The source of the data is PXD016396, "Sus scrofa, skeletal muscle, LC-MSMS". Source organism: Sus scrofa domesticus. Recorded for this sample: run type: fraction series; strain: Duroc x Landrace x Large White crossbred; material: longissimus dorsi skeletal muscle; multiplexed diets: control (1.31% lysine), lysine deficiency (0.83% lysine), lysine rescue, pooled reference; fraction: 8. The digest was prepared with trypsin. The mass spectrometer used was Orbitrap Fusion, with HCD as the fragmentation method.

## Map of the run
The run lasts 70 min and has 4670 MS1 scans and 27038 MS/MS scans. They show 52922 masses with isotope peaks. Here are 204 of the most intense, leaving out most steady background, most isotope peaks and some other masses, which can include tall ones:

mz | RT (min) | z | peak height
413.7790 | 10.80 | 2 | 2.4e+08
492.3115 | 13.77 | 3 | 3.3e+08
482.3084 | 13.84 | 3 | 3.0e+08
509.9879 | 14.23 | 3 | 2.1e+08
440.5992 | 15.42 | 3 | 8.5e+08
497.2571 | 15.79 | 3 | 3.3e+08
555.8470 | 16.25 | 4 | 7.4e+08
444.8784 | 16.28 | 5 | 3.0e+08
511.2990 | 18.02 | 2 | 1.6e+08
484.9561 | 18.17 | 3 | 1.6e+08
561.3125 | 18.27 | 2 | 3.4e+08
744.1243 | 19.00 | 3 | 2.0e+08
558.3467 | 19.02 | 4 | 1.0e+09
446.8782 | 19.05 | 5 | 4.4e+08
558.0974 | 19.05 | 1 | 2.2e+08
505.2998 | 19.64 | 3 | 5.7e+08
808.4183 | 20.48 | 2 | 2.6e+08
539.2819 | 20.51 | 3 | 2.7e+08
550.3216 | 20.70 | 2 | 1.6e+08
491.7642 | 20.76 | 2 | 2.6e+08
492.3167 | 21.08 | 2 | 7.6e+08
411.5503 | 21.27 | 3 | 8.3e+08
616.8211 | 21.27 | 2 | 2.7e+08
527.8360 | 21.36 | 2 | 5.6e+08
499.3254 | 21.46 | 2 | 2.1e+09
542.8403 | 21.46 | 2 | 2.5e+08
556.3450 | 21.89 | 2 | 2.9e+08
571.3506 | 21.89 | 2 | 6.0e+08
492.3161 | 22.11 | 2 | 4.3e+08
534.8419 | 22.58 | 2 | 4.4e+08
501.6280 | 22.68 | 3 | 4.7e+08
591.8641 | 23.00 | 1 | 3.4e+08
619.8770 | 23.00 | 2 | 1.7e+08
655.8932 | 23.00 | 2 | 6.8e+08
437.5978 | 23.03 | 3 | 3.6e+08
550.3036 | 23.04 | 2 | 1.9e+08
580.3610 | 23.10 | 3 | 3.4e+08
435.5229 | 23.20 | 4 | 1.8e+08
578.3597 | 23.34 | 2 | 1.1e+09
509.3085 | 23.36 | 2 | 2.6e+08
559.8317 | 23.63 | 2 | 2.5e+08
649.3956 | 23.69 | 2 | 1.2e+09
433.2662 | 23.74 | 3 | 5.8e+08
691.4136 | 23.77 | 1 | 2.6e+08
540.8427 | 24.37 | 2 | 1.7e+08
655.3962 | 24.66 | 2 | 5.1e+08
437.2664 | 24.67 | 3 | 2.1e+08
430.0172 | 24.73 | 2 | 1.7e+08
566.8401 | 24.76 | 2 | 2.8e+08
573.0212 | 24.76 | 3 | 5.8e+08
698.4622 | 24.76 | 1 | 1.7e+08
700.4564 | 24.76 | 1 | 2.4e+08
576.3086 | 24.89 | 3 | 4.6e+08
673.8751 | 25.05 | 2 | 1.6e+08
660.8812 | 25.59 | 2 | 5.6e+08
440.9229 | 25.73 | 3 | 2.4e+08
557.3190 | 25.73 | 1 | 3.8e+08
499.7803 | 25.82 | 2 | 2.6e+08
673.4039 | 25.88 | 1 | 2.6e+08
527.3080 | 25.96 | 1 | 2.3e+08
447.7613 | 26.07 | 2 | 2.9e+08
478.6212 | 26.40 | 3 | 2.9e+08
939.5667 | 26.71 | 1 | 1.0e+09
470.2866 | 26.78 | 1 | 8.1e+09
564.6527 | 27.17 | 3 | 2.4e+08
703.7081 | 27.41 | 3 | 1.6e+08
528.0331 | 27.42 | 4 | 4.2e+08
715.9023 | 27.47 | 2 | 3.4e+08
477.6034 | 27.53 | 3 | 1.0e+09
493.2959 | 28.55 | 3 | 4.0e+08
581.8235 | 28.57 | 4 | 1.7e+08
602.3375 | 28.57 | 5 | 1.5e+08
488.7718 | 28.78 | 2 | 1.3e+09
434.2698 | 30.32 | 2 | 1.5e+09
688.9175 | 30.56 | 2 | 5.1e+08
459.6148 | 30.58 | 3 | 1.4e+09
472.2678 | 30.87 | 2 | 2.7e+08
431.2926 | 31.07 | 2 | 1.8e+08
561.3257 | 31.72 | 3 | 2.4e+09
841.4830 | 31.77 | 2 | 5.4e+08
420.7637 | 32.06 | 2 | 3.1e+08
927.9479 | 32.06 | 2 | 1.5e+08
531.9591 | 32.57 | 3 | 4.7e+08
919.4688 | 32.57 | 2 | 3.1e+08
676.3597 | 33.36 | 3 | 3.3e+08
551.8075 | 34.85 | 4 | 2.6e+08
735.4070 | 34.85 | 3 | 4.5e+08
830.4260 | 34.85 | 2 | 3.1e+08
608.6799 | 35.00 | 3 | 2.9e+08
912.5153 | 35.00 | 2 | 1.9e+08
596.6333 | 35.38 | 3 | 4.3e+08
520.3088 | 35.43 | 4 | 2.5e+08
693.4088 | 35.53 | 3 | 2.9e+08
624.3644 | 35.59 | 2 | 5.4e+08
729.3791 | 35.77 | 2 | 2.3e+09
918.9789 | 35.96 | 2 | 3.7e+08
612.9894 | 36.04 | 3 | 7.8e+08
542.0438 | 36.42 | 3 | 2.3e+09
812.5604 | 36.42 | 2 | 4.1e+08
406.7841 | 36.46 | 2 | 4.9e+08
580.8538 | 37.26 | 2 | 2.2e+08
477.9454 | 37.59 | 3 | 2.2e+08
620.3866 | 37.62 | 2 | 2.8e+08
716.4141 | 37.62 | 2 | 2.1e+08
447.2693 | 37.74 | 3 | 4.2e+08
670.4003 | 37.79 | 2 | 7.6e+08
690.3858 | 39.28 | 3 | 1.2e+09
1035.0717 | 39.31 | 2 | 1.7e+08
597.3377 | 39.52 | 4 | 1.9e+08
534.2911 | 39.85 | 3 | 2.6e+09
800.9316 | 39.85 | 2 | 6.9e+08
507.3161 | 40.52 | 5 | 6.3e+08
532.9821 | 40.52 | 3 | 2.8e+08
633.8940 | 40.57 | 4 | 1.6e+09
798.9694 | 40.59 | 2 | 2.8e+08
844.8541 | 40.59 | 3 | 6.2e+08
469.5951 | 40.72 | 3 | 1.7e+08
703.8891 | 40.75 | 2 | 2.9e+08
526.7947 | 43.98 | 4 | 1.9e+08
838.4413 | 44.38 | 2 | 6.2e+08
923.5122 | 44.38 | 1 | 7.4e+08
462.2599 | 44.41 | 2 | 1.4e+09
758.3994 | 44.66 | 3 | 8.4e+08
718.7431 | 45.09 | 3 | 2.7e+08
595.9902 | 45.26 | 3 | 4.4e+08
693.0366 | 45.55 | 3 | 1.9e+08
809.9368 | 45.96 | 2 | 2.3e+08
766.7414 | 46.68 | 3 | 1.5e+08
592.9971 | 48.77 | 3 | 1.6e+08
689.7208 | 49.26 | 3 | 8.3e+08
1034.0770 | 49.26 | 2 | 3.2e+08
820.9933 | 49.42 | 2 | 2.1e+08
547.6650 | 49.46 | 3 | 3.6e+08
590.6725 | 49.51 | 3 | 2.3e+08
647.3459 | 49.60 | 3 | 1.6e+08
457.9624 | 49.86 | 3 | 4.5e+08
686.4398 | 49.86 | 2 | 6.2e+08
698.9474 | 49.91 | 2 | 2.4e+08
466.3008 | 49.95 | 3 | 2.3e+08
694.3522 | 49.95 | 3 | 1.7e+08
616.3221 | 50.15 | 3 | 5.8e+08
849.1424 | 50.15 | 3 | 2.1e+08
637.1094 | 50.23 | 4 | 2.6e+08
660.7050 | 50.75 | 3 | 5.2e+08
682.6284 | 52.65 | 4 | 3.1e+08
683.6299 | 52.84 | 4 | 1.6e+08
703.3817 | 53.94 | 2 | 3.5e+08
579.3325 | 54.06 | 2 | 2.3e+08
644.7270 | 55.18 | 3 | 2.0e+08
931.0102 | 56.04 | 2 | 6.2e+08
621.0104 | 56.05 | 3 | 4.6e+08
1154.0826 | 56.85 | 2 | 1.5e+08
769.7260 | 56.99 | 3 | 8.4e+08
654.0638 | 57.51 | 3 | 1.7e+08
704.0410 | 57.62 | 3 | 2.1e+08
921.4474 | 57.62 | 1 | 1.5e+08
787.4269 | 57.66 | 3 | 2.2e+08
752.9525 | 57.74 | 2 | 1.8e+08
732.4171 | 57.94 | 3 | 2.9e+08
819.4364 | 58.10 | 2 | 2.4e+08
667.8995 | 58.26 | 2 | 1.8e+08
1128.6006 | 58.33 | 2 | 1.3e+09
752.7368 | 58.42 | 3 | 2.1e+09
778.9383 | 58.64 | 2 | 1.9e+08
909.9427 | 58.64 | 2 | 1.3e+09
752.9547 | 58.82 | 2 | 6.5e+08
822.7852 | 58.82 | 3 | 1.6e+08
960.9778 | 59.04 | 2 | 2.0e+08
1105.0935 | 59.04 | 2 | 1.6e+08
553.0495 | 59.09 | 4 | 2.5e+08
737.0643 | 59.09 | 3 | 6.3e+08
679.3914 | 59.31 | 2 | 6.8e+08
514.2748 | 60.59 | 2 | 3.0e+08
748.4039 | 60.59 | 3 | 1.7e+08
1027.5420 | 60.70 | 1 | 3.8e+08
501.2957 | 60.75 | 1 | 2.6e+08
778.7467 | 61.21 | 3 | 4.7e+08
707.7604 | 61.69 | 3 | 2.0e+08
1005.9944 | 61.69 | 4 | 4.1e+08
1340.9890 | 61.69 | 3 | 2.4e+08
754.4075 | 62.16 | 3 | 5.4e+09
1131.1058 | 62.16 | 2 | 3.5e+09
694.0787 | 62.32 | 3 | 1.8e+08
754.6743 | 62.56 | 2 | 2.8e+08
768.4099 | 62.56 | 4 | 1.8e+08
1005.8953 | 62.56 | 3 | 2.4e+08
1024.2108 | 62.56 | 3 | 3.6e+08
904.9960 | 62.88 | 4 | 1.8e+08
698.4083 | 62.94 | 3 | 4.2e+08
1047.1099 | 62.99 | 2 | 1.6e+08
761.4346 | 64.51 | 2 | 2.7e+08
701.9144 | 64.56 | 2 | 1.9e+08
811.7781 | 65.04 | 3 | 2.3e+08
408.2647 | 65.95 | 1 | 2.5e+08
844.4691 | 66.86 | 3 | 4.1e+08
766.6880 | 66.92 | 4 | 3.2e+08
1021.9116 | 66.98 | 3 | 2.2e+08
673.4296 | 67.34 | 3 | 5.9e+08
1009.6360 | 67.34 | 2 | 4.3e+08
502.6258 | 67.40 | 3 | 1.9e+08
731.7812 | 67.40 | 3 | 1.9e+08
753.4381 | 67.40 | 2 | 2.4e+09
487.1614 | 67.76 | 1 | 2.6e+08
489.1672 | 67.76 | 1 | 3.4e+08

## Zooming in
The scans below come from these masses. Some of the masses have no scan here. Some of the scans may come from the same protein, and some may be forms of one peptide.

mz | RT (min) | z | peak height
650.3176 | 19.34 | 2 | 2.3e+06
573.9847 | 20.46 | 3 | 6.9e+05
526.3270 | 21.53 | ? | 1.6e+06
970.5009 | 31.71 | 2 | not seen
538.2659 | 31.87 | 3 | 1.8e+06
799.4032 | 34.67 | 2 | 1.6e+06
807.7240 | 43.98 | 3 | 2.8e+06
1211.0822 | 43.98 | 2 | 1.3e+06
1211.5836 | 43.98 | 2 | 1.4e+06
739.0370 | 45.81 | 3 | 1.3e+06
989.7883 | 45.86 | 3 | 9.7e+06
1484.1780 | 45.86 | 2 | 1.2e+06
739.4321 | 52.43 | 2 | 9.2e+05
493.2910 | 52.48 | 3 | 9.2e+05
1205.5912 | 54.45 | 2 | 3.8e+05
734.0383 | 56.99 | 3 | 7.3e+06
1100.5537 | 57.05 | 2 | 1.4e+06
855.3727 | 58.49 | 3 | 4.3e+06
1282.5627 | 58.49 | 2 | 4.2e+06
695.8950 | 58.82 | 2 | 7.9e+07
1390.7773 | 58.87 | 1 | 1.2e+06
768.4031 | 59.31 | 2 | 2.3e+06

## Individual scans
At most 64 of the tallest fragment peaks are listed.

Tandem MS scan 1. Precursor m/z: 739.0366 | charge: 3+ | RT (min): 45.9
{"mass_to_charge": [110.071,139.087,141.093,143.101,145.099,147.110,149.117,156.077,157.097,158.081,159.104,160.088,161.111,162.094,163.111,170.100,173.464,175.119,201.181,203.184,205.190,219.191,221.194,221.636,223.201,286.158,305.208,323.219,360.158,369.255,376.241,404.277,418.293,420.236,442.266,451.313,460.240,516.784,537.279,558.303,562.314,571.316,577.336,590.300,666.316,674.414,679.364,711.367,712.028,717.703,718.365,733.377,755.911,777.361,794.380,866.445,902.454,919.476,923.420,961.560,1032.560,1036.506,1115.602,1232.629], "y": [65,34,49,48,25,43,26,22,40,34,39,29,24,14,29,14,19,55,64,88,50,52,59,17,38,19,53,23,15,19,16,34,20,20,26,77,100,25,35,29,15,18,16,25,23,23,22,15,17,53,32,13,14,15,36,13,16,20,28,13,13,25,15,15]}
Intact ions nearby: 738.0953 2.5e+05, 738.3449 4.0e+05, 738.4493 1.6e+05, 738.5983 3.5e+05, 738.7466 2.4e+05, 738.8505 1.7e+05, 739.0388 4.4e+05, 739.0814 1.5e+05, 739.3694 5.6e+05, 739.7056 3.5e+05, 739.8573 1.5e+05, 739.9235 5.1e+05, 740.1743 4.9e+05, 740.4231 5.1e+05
Possible identities:
* [iTRAQ8plex]-DRVEDLM[Oxidation]LEQESQFR (0.99)
Source protein: Laminin subunit beta-1 (A0A8D1QYF3)
Fragment ions:
y1	175.119
y4	537.279
y5	666.316
y6	794.380
y7	923.420
y8	1036.506
b1	420.236
b5	919.476
b5++	460.240
b6	1032.560
b6++	516.784
b7++	590.300
b9++	711.367
y6-NH3	777.361
y10-CH4SO	1232.629
b5-NH3	902.454
b7-CH4SO	1115.602
p-CH4SO+++	717.703

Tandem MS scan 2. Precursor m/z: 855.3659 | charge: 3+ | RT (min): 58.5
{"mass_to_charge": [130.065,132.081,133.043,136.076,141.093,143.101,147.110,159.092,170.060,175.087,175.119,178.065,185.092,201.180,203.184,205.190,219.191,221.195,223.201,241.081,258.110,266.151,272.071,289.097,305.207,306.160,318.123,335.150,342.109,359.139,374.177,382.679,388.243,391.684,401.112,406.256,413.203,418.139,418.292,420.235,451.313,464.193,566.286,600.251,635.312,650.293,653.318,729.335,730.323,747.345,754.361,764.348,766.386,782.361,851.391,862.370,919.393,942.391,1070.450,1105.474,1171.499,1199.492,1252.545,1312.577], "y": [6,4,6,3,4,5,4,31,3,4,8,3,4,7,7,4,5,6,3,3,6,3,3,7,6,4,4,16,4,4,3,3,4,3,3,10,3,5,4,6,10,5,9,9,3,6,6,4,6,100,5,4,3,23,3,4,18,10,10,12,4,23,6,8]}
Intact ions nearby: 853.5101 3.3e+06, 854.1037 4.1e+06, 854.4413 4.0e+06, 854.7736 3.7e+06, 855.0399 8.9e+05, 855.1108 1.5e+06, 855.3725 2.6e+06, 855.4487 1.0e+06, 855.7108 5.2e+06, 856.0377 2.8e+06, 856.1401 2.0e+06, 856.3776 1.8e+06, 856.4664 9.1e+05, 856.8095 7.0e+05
Possible identities:
* [iTRAQ8plex]-TC[Carbamidomethyl]SEC[Carbamidomethyl]QELFWGDPSVEC[Carbamidomethyl]R (0.99)
Source protein: Laminin subunit beta-1 (A0A8D1QYF3)
Fragment ions:
y1	175.119
y2	335.150
y3	464.193
y5	650.293
y6	747.345
y6++	374.177
y7	862.370
y8	919.393
y9	1105.474
y10	1252.545
b1	406.256
b2	566.286
b3	653.318
b4	782.361
b5	942.391
b6	1070.450
b7	1199.492
b8	1312.577
y2-NH3	318.123
y6-H2O	729.335
y6-NH3	730.323
b3-H2O	635.312
b4-H2O	764.348
a7	1171.499
int(PS)	185.092
int(QE)	258.110
int(C[Carbamidomethyl]Q)	289.097
int(PSVE)	413.203
int(EC[Carbamidomethyl]Q)	418.139
C(cam) immonium	133.043
W immonium	159.092

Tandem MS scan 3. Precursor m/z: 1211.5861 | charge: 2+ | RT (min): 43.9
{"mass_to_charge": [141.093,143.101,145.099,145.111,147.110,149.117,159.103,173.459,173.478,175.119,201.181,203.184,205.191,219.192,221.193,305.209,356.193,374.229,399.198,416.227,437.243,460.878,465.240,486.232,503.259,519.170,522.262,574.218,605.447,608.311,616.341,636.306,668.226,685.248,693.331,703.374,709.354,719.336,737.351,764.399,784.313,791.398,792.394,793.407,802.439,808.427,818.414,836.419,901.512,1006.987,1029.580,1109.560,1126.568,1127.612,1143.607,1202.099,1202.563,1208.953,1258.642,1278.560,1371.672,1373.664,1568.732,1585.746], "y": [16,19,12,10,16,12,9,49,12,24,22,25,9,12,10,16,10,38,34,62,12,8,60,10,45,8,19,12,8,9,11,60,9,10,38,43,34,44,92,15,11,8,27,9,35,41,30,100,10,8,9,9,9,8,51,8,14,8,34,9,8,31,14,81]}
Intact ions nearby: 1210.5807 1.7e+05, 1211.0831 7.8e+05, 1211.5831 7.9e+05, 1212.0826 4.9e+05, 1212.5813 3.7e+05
Possible identities:
* [iTRAQ8plex]-C[Carbamidomethyl]GNTVPDDDNQVVSLSPGSR selected as M+1 (0.99)
Source protein: Laminin subunit beta-1 (A0A8D1QYF3)
Fragment ions:
y1	175.119
y4	416.227
y5	503.259
y6	616.341
y7	703.374
y8	802.439
y9	901.512
y10	1029.580
y11	1143.607
y12	1258.642
y13	1373.664
y15	1585.746
b1	465.240
b2	522.262
b3	636.306
b4	737.351
b5	836.419
b9	1278.560
y4-NH3	399.198
y5-NH3	486.232
y11-NH3	1126.568
y15-NH3	1568.732
b4-H2O	719.336
b5-H2O	818.414
a1	437.243
a3	608.311
a5	808.427
p-H2O++	1202.099
p-NH3++	1202.563

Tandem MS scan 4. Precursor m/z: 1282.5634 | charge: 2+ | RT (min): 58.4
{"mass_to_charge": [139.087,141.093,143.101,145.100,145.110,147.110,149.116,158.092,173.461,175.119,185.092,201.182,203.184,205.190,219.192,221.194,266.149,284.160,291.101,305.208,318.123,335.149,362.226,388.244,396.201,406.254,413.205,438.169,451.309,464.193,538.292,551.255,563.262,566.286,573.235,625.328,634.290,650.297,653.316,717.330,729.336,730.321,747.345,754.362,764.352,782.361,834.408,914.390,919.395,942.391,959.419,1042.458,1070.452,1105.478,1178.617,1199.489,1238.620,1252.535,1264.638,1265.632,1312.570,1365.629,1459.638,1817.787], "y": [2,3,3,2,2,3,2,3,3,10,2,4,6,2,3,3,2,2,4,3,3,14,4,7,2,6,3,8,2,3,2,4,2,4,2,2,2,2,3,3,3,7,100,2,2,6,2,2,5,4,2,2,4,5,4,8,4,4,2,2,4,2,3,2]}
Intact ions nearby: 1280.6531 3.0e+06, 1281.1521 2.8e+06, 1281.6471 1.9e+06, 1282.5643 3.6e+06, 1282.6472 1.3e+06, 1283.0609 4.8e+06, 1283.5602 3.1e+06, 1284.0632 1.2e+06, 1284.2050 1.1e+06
Same neutral mass as scan 2, in a different charge state and at about the same time. The peaks in common include that scan's y1, y2, y3, y5, y6, y8, y9 and y10.
Possible identities:
* [iTRAQ8plex]-TC[Carbamidomethyl]SEC[Carbamidomethyl]QELFWGDPSVEC[Carbamidomethyl]R (0.99)
Source protein: Laminin subunit beta-1 (A0A8D1QYF3)
Fragment ions:
y1	175.119
y2	335.149
y3	464.193
y4	563.262
y5	650.297
y6	747.345
y8	919.395
y9	1105.478
y10	1252.535
y11	1365.629
b1	406.254
b2	566.286
b3	653.316
b4	782.361
b5	942.391
b6	1070.452
b7	1199.489
b8	1312.570
b9	1459.638
b12	1817.787
y1-NH3	158.092
y2-NH3	318.123
y6-H2O	729.336
y6-NH3	730.321
b4-H2O	764.352
a2	538.292
a3	625.328
a6	1042.458
int(PS)	185.092
int(PSV-H2O)	266.149
int(PSV)	284.160
int(PSVE)	413.205
int(PSVEC[Carbamidomethyl])	573.235

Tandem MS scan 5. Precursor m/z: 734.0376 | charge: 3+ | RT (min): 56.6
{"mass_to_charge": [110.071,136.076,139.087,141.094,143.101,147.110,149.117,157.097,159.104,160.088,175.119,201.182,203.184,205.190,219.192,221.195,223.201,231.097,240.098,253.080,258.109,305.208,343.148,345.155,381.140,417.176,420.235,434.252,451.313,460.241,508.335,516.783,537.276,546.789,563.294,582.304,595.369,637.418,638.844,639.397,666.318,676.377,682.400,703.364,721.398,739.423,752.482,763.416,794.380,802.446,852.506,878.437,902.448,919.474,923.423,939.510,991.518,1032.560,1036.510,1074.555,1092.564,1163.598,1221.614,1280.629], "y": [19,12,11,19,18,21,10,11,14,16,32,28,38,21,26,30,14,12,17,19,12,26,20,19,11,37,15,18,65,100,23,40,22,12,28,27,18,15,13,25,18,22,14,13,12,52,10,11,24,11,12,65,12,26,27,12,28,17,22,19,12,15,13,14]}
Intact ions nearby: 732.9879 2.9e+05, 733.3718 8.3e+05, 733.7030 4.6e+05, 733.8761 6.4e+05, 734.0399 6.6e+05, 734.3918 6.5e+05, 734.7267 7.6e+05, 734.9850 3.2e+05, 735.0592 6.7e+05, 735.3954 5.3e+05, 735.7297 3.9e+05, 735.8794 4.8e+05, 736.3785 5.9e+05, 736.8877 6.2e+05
Possible identities:
* [iTRAQ8plex]-DRVEDLMLEQESQFR selected as M+1 (0.99)
Source protein: Laminin subunit beta-1 (A0A8D1QYF3)
Fragment ions:
y1	175.119
y4	537.276
y5	666.318
y6	794.380
y7	923.423
y8	1036.510
y10	1280.629
b1	420.235
b5	919.474
b5++	460.241
b6	1032.560
b6++	516.783
b7	1163.598
b7++	582.304
b8++	638.844
b9++	703.364
b5-NH3	902.448

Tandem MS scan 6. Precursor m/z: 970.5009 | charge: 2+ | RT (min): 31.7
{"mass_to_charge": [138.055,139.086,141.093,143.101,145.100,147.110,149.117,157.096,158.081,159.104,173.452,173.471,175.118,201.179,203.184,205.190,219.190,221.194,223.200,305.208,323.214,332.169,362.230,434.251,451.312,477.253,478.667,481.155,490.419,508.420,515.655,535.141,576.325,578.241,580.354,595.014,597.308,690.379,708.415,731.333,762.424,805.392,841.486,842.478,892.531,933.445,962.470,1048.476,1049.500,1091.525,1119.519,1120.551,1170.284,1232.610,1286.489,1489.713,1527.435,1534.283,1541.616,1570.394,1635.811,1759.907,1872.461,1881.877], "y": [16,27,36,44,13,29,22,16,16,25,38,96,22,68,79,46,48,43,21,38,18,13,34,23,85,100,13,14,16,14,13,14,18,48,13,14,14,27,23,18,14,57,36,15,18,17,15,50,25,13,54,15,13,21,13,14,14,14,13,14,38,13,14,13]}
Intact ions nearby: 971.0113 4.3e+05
Possible identities:
* [iTRAQ8plex]-GDVNDQDAIQEK[iTRAQ8plex] (0.99)
Source protein: Myotilin (MYOT, A0A8D1LJR6)
Fragment ions:
y1	451.312
y2	580.354
y3	708.415
y5	892.531
b1	362.230
b2	477.253
b3	576.325
b4	690.379
b5	805.392
b6	933.445
b7	1048.476
b8	1119.519
b9	1232.610
b11	1489.713
a8	1091.525
intact tag	305.208

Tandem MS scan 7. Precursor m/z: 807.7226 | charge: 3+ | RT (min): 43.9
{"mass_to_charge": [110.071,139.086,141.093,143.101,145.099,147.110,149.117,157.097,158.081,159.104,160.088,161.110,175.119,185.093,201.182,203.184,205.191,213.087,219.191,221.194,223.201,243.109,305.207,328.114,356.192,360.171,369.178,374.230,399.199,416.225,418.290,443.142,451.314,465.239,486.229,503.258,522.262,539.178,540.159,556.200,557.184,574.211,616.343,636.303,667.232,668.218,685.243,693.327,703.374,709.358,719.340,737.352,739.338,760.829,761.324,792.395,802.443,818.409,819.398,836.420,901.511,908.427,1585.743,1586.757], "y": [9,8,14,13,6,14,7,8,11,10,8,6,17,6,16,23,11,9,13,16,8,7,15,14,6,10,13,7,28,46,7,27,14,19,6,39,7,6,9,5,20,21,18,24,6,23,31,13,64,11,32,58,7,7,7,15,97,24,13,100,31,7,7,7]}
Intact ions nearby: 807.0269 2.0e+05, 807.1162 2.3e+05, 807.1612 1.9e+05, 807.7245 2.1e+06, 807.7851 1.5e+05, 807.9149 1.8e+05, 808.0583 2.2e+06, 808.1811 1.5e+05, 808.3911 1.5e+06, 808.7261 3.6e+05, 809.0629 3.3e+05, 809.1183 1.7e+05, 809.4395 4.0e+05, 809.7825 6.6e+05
Possible identities:
* [iTRAQ8plex]-C[Carbamidomethyl]GNTVPDDDNQVVSLSPGSR (0.99)
Source protein: Laminin subunit beta-1 (A0A8D1QYF3)
Fragment ions:
y1	175.119
y3++	160.088
y4	416.225
y5	503.258
y6	616.343
y7	703.374
y8	802.443
y9	901.511
y15	1585.743
b1	465.239
b2	522.262
b3	636.303
b4	737.352
b5	836.420
y4-NH3	399.199
y5-NH3	486.229
b4-H2O	719.340
b5-H2O	818.409
b5-NH3	819.398
a4	709.358
int(SP-CO)	157.097
int(SP)	185.093
int(PD)	213.087
int(NQ)	243.109
int(PDD)	328.114
int(PDDD)	443.142
int(PDDDN)	557.184
int(PDDDNQ)	685.243
y15 iso1	1586.757

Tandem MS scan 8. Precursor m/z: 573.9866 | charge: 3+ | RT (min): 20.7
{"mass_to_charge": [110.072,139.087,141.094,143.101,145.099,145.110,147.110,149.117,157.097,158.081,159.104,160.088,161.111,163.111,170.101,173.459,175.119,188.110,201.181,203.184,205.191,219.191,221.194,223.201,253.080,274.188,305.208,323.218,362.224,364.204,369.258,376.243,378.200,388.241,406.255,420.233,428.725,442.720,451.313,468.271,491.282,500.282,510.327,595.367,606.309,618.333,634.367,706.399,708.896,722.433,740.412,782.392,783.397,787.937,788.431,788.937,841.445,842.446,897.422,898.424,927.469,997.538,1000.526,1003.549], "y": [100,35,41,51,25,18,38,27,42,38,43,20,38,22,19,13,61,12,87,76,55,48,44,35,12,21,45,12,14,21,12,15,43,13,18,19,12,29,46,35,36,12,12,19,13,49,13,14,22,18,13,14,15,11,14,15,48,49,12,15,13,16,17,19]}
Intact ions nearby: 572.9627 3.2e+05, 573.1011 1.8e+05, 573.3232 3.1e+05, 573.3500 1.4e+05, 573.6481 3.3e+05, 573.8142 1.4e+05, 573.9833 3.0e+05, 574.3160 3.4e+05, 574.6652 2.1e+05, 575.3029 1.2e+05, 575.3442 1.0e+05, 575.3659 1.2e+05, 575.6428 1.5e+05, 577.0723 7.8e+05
Possible identities:
* [iTRAQ8plex]-TPDHEIQGSK[iTRAQ8plex] (0.99)
Source protein: Myotilin (MYOT, A0A8D1LJR6)
Fragment ions:
y1	451.313
y3	595.367
b1	406.255
b3	618.333
b4++	378.200
b5++	442.720
y4-NH3	706.399
H immonium	110.072
intact tag	305.208

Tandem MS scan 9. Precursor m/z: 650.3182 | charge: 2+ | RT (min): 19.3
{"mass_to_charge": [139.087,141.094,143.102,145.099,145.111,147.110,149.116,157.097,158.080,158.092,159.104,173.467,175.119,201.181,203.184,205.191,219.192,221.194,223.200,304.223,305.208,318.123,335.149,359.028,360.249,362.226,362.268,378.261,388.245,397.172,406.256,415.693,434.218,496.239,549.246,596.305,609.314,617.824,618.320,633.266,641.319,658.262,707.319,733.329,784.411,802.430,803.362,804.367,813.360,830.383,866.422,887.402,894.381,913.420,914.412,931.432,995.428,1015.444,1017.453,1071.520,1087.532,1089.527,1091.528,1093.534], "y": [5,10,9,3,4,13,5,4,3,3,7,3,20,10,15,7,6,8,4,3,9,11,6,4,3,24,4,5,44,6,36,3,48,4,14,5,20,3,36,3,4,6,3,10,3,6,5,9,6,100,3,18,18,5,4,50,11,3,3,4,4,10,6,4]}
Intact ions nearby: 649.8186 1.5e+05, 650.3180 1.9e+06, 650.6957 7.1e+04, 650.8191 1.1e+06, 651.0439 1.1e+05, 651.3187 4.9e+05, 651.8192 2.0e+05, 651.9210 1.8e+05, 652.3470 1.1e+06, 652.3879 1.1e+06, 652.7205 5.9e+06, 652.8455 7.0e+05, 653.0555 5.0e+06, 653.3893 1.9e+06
Possible identities:
* [iTRAQ8plex]-TPM[Oxidation]TDVC[Carbamidomethyl]R (0.99)
Source protein: Laminin subunit beta-1 (A0A8D1QYF3)
Fragment ions:
y1	175.119
y2	335.149
y3	434.218
y4	549.246
y7	894.381
b1	406.256
b5	866.422
y1-NH3	158.092
y2-NH3	318.123
y5-NH3	633.266
y6-CH4SO	733.329
y7-CH4SO	830.383
b5-CH4SO	802.430
p-CH4SO++	618.320
p-H2O++	641.319

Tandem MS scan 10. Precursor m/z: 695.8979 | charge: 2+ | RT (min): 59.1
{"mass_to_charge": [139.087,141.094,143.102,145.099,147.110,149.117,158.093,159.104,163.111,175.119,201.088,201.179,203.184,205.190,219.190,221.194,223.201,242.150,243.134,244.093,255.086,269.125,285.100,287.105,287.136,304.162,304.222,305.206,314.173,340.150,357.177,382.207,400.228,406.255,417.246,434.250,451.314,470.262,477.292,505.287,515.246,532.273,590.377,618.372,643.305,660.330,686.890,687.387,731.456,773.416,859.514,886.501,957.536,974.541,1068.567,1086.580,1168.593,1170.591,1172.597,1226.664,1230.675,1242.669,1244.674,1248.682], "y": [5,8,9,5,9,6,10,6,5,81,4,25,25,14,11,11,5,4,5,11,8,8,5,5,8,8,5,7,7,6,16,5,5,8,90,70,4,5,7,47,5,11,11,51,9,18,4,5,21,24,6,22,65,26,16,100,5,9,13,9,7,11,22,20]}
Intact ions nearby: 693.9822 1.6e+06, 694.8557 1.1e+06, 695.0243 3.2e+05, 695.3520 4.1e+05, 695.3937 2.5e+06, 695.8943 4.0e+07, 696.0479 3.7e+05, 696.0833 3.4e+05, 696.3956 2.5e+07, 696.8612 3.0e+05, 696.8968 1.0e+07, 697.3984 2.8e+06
Possible identities:
* [iTRAQ8plex]-EALIQDLER (0.99)
Source protein: Myotilin (MYOT, A0A8D1LJR6)
Fragment ions:
y1	175.119
y2	304.162
y3	417.246
y4	532.273
y5	660.330
y6	773.416
y7	886.501
y8	957.536
b1	434.250
b2	505.287
b3	618.372
b4	731.456
b5	859.514
b6	974.541
y1-NH3	158.093
y2-NH3	287.136
y4-NH3	515.246
y5-NH3	643.305
y8-H2O++	470.262
a1	406.255
a2	477.292
a3	590.377
p-H2O++	686.890
p-NH3++	687.387
int(IQ)	242.150
int(LE)	243.134
int(QD)	244.093
int(IQD)	357.177

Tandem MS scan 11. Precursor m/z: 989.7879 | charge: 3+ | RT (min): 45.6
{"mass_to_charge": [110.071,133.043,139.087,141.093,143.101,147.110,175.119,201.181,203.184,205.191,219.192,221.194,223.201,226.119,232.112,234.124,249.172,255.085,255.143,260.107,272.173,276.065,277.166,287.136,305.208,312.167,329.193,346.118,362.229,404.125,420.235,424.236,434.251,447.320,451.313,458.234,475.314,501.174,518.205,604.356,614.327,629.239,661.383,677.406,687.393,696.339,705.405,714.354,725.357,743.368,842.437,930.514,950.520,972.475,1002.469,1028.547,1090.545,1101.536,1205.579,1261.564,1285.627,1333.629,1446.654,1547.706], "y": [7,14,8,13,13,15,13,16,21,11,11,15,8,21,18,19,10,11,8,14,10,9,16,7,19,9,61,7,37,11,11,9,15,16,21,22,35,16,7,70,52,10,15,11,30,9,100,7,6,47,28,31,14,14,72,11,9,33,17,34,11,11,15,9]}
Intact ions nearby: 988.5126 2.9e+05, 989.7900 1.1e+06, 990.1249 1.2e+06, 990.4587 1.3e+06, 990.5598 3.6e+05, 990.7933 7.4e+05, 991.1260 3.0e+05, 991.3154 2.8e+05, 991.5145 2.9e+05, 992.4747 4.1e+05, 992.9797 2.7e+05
Possible identities:
* [iTRAQ8plex]-GIETPQC[Carbamidomethyl]DQSTGQC[Carbamidomethyl]VC[Carbamidomethyl]VEGVEGPR (0.99)
Source protein: Laminin subunit beta-1 (A0A8D1QYF3)
Fragment ions:
y1	175.119
y2	272.173
y3	329.193
y4	458.234
y6	614.327
y7	743.368
y8	842.437
y9	1002.469
y10	1101.536
y11	1261.564
y13	1446.654
y14	1547.706
b1	362.229
b2	475.314
b3	604.356
b4	705.405
b6	930.514
b7	1090.545
b8	1205.579
b9	1333.629
y2-NH3	255.143
y3-NH3	312.167
y7-H2O	725.357
b4-H2O	687.393
a2	447.320
int(PQ)	226.119
int(C[Carbamidomethyl]V-CO)	232.112
int(C[Carbamidomethyl]V)	260.107
int(C[Carbamidomethyl]D)	276.065
int(TGQ)	287.136
int(GQC[Carbamidomethyl])	346.118
int(QC[Carbamidomethyl]D)	404.125
int(PQC[Carbamidomethyl]D)	501.174
int(PQC[Carbamidomethyl]DQ)	629.239
C(cam) immonium	133.043

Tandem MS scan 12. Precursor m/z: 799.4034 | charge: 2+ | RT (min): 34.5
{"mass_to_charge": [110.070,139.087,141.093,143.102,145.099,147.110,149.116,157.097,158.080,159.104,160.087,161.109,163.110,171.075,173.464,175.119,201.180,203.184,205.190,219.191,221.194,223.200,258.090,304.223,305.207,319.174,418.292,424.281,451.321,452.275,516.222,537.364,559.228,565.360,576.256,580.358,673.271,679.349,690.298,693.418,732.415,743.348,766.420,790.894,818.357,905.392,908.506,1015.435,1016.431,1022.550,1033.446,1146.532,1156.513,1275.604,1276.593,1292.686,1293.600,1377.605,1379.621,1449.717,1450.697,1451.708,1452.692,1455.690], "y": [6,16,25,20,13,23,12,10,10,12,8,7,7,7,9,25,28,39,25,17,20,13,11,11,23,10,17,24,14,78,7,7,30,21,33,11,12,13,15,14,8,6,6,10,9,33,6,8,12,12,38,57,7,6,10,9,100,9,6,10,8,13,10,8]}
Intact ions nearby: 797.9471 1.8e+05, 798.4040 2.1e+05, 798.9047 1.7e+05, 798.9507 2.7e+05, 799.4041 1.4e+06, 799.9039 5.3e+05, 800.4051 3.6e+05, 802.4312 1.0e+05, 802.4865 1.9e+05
Possible identities:
* [iTRAQ8plex]-FIQSQNPC[Carbamidomethyl]GSR (0.99)
Source protein: Myotilin (MYOT, A0A8D1LJR6)
Fragment ions:
y1	175.119
y3	319.174
y5	576.256
y6	690.298
y7	818.357
y8	905.392
y9	1033.446
y10	1146.532
b1	452.275
b2	565.360
b3	693.418
b5	908.506
b6	1022.550
y5-NH3	559.228
y6-NH3	673.271
y9-H2O	1015.435
y9-NH3	1016.431
a1	424.281
a2	537.364
p-NH3++	790.894
int(PC[Carbamidomethyl])	258.090

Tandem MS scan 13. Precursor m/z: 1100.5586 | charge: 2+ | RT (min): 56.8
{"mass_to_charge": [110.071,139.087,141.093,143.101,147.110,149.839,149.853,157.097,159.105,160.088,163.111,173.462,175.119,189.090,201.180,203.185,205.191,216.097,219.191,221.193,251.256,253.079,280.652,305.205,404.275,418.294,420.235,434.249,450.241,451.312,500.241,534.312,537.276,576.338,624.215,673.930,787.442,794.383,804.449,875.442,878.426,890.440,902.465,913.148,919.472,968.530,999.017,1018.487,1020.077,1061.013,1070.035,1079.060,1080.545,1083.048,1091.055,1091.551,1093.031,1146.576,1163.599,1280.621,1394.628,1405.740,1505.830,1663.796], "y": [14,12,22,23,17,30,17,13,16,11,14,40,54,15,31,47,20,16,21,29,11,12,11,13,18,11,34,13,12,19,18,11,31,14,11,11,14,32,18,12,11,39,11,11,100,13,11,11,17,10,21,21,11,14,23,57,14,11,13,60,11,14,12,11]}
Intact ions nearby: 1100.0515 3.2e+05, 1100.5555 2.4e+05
Possible identities:
* [iTRAQ8plex]-DRVEDLMLEQESQFR selected as M+1 (0.99)
Source protein: Laminin subunit beta-1 (A0A8D1QYF3)
Fragment ions:
y1	175.119
y3	450.241
y4	537.276
y6	794.383
y10	1280.621
y14++	890.440
b1	420.235
b2	576.338
b4	804.449
b5	919.472
b7	1163.599
b9	1405.740
b12++	875.442
y8-H2O	1018.487
b5-NH3	902.465
b7-NH3	1146.576
p-H2O++	1091.055
p-NH3++	1091.551
int(SQ)	216.097
int(RVED)	500.241

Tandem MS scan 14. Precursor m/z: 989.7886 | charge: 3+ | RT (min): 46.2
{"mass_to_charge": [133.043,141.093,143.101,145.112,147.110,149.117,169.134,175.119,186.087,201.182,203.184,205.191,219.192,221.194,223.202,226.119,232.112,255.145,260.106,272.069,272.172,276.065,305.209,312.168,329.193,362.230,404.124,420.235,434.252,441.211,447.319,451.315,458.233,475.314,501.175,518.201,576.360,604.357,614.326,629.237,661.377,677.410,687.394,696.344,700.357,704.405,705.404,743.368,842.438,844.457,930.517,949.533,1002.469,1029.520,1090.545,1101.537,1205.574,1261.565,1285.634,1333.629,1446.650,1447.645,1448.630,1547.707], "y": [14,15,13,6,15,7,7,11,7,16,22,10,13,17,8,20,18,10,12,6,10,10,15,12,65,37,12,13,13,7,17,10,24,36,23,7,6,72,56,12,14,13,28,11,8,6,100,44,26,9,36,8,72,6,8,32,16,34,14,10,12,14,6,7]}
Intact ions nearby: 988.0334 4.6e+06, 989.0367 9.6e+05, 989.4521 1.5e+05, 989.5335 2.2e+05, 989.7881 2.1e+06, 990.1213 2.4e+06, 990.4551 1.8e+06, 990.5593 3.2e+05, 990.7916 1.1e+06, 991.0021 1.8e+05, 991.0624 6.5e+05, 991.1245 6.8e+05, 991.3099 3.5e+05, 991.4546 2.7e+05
Same precursor as scan 11. The peaks in common include that scan's y6, y7, y8, y9, y10, y11, y13 and y14.
Possible identities:
* [iTRAQ8plex]-GIETPQC[Carbamidomethyl]DQSTGQC[Carbamidomethyl]VC[Carbamidomethyl]VEGVEGPR (0.99)
Source protein: Laminin subunit beta-1 (A0A8D1QYF3)
Fragment ions:
y1	175.119
y2	272.172
y3	329.193
y4	458.233
y6	614.326
y7	743.368
y8	842.438
y9	1002.469
y10	1101.537
y11	1261.565
y13	1446.650
y14	1547.707
b1	362.230
b2	475.314
b3	604.357
b4	705.404
b6	930.517
b7	1090.545
b8	1205.574
b9	1333.629
y2-NH3	255.145
y3-NH3	312.168
y4-NH3	441.211
b4-H2O	687.394
a2	447.319
a3	576.360
a4	677.410
int(GQ)	186.087
int(PQ)	226.119
int(C[Carbamidomethyl]V-CO)	232.112
int(C[Carbamidomethyl]V)	260.106
int(C[Carbamidomethyl]D)	276.065
int(QC[Carbamidomethyl]D)	404.124
int(PQC[Carbamidomethyl]D)	501.175
int(PQC[Carbamidomethyl]DQ)	629.237
C(cam) immonium	133.043
y13 iso1	1447.645

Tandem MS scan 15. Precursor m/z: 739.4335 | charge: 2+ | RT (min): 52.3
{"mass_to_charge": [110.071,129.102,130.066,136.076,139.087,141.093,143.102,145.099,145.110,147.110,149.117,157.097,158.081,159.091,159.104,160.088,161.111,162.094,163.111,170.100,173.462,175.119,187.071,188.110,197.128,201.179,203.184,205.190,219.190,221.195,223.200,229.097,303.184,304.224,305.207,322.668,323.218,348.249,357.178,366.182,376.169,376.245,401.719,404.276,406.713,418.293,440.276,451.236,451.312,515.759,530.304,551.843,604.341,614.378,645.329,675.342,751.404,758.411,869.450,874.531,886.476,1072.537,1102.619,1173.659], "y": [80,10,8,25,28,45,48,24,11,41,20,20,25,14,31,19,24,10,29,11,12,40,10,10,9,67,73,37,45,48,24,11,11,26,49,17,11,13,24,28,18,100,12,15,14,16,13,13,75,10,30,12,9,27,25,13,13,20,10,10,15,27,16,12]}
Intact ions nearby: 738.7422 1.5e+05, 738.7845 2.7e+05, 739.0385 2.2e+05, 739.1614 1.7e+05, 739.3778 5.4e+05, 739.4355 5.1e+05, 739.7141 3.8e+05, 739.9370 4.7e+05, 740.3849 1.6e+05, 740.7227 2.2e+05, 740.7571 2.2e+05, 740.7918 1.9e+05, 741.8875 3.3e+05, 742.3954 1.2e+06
Possible identities:
* [iTRAQ8plex]-APMFIYK[iTRAQ8plex] (0.95)
Source protein: Myotilin (MYOT, A0A8D1LJR6)
Fragment ions:
y1	451.312
y2	614.378
y4	874.531
y6	1102.619
b1	376.245
b3	604.341
b4	751.404
a1	348.249
Y immonium	136.076

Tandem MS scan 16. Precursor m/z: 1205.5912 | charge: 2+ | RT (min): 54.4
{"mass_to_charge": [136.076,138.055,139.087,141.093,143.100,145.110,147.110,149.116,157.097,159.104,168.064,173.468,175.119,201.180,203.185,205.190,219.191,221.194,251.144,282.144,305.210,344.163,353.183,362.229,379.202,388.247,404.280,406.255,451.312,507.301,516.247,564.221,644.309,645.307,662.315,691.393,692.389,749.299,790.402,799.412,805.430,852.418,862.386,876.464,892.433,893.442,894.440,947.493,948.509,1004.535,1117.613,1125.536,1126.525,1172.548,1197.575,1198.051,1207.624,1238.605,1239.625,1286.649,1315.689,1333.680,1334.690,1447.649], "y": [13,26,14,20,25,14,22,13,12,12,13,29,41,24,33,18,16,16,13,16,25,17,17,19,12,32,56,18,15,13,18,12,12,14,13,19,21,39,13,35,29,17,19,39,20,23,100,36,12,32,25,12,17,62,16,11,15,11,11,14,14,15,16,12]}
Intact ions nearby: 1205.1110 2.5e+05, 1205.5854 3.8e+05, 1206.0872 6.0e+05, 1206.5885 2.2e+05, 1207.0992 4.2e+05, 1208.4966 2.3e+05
Possible identities:
* [iTRAQ8plex]-TTGQC[Carbamidomethyl]LC[Carbamidomethyl]LPNVIGQNC[Carbamidomethyl]DR (0.90)
Source protein: Laminin subunit beta-1 (A0A8D1QYF3)
Fragment ions:
y1	175.119
y4	564.221
y6	749.299
y7	862.386
y10	1172.548
b1	406.255
b2	507.301
b4	692.389
b5	852.418
b7	1125.536
b8	1238.605
b6-H2O	947.493
intact tag	305.210

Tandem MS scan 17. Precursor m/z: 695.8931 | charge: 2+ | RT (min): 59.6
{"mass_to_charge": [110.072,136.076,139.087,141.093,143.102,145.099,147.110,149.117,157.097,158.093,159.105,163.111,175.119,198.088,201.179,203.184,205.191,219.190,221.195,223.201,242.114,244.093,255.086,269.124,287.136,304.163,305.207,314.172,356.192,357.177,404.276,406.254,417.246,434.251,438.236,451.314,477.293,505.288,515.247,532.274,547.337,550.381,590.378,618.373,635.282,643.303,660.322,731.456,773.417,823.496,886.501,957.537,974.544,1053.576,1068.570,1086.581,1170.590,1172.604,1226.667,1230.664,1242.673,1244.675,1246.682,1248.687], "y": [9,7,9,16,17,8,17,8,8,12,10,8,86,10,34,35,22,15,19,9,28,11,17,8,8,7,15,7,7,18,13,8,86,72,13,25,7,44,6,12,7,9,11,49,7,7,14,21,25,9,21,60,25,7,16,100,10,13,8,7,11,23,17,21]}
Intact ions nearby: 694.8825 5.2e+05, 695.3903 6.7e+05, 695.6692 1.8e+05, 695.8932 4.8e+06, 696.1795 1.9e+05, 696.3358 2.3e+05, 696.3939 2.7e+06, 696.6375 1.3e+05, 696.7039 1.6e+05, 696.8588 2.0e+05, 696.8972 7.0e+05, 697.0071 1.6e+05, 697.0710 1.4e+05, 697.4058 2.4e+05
Same precursor as scan 10 and at about the same time. The peaks in common include scan 10's y1, y2, y3, y4, y5, y6, y7 and y8.
Possible identities:
* [iTRAQ8plex]-EALIQDLER (0.99)
Source protein: Myotilin (MYOT, A0A8D1LJR6)
Fragment ions:
y1	175.119
y2	304.163
y3	417.246
y4	532.274
y5	660.322
y6	773.417
y7	886.501
y8	957.537
b1	434.251
b2	505.288
b3	618.373
b4	731.456
b6	974.544
y1-NH3	158.093
y2-NH3	287.136
y4-NH3	515.247
y5-NH3	643.303
a1	406.254
a2	477.293
a3	590.378
int(QD)	244.093
int(IQD)	357.177

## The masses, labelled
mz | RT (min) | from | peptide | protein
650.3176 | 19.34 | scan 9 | [iTRAQ8plex]-TPM[Oxidation]TDVC[Carbamidomethyl]R | Laminin subunit beta-1 (A0A8D1QYF3)
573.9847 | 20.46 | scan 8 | [iTRAQ8plex]-TPDHEIQGSK[iTRAQ8plex] | MYOT
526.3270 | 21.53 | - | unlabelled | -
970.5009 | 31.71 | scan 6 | [iTRAQ8plex]-GDVNDQDAIQEK[iTRAQ8plex] | MYOT
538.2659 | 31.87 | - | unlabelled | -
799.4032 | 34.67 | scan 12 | [iTRAQ8plex]-FIQSQNPC[Carbamidomethyl]GSR | MYOT
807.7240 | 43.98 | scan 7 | [iTRAQ8plex]-C[Carbamidomethyl]GNTVPDDDNQVVSLSPGSR | Laminin subunit beta-1 (A0A8D1QYF3)
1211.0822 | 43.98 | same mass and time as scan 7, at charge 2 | [iTRAQ8plex]-C[Carbamidomethyl]GNTVPDDDNQVVSLSPGSR | Laminin subunit beta-1 (A0A8D1QYF3)
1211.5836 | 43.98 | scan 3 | [iTRAQ8plex]-C[Carbamidomethyl]GNTVPDDDNQVVSLSPGSR selected as M+1 | Laminin subunit beta-1 (A0A8D1QYF3)
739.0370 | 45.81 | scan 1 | [iTRAQ8plex]-DRVEDLM[Oxidation]LEQESQFR | Laminin subunit beta-1 (A0A8D1QYF3)
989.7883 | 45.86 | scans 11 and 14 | [iTRAQ8plex]-GIETPQC[Carbamidomethyl]DQSTGQC[Carbamidomethyl]VC[Carbamidomethyl]VEGVEGPR | Laminin subunit beta-1 (A0A8D1QYF3)
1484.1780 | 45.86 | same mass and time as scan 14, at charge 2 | [iTRAQ8plex]-GIETPQC[Carbamidomethyl]DQSTGQC[Carbamidomethyl]VC[Carbamidomethyl]VEGVEGPR | Laminin subunit beta-1 (A0A8D1QYF3)
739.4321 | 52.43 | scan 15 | [iTRAQ8plex]-APMFIYK[iTRAQ8plex] | MYOT
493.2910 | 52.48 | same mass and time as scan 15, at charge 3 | [iTRAQ8plex]-APMFIYK[iTRAQ8plex] | MYOT
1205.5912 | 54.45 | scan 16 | [iTRAQ8plex]-TTGQC[Carbamidomethyl]LC[Carbamidomethyl]LPNVIGQNC[Carbamidomethyl]DR | Laminin subunit beta-1 (A0A8D1QYF3)
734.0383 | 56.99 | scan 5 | [iTRAQ8plex]-DRVEDLMLEQESQFR selected as M+1 | Laminin subunit beta-1 (A0A8D1QYF3)
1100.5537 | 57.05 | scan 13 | [iTRAQ8plex]-DRVEDLMLEQESQFR selected as M+1 | Laminin subunit beta-1 (A0A8D1QYF3)
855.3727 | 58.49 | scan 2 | [iTRAQ8plex]-TC[Carbamidomethyl]SEC[Carbamidomethyl]QELFWGDPSVEC[Carbamidomethyl]R | Laminin subunit beta-1 (A0A8D1QYF3)
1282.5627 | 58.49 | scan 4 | [iTRAQ8plex]-TC[Carbamidomethyl]SEC[Carbamidomethyl]QELFWGDPSVEC[Carbamidomethyl]R | Laminin subunit beta-1 (A0A8D1QYF3)
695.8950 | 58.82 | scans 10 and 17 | [iTRAQ8plex]-EALIQDLER | MYOT
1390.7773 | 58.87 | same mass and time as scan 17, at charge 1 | [iTRAQ8plex]-EALIQDLER | MYOT
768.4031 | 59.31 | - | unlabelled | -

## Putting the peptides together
- Scans 1, 2, 3, 4, 5, 7, 9, 11, 13, 14 and 16: 6 peptides of Laminin subunit beta-1 (A0A8D1QYF3). These scans cover residues 737-756, 843-850, 1144-1161, 1207-1224, 1232-1255 and 1448-1462 of its 1848 residues.
- Scans 6, 8, 10, 12, 15 and 17: 5 peptides of Myotilin (MYOT, A0A8D1LJR6). These scans cover residues 147-157, 282-300, 373-384 and 486-492 of its 636 residues.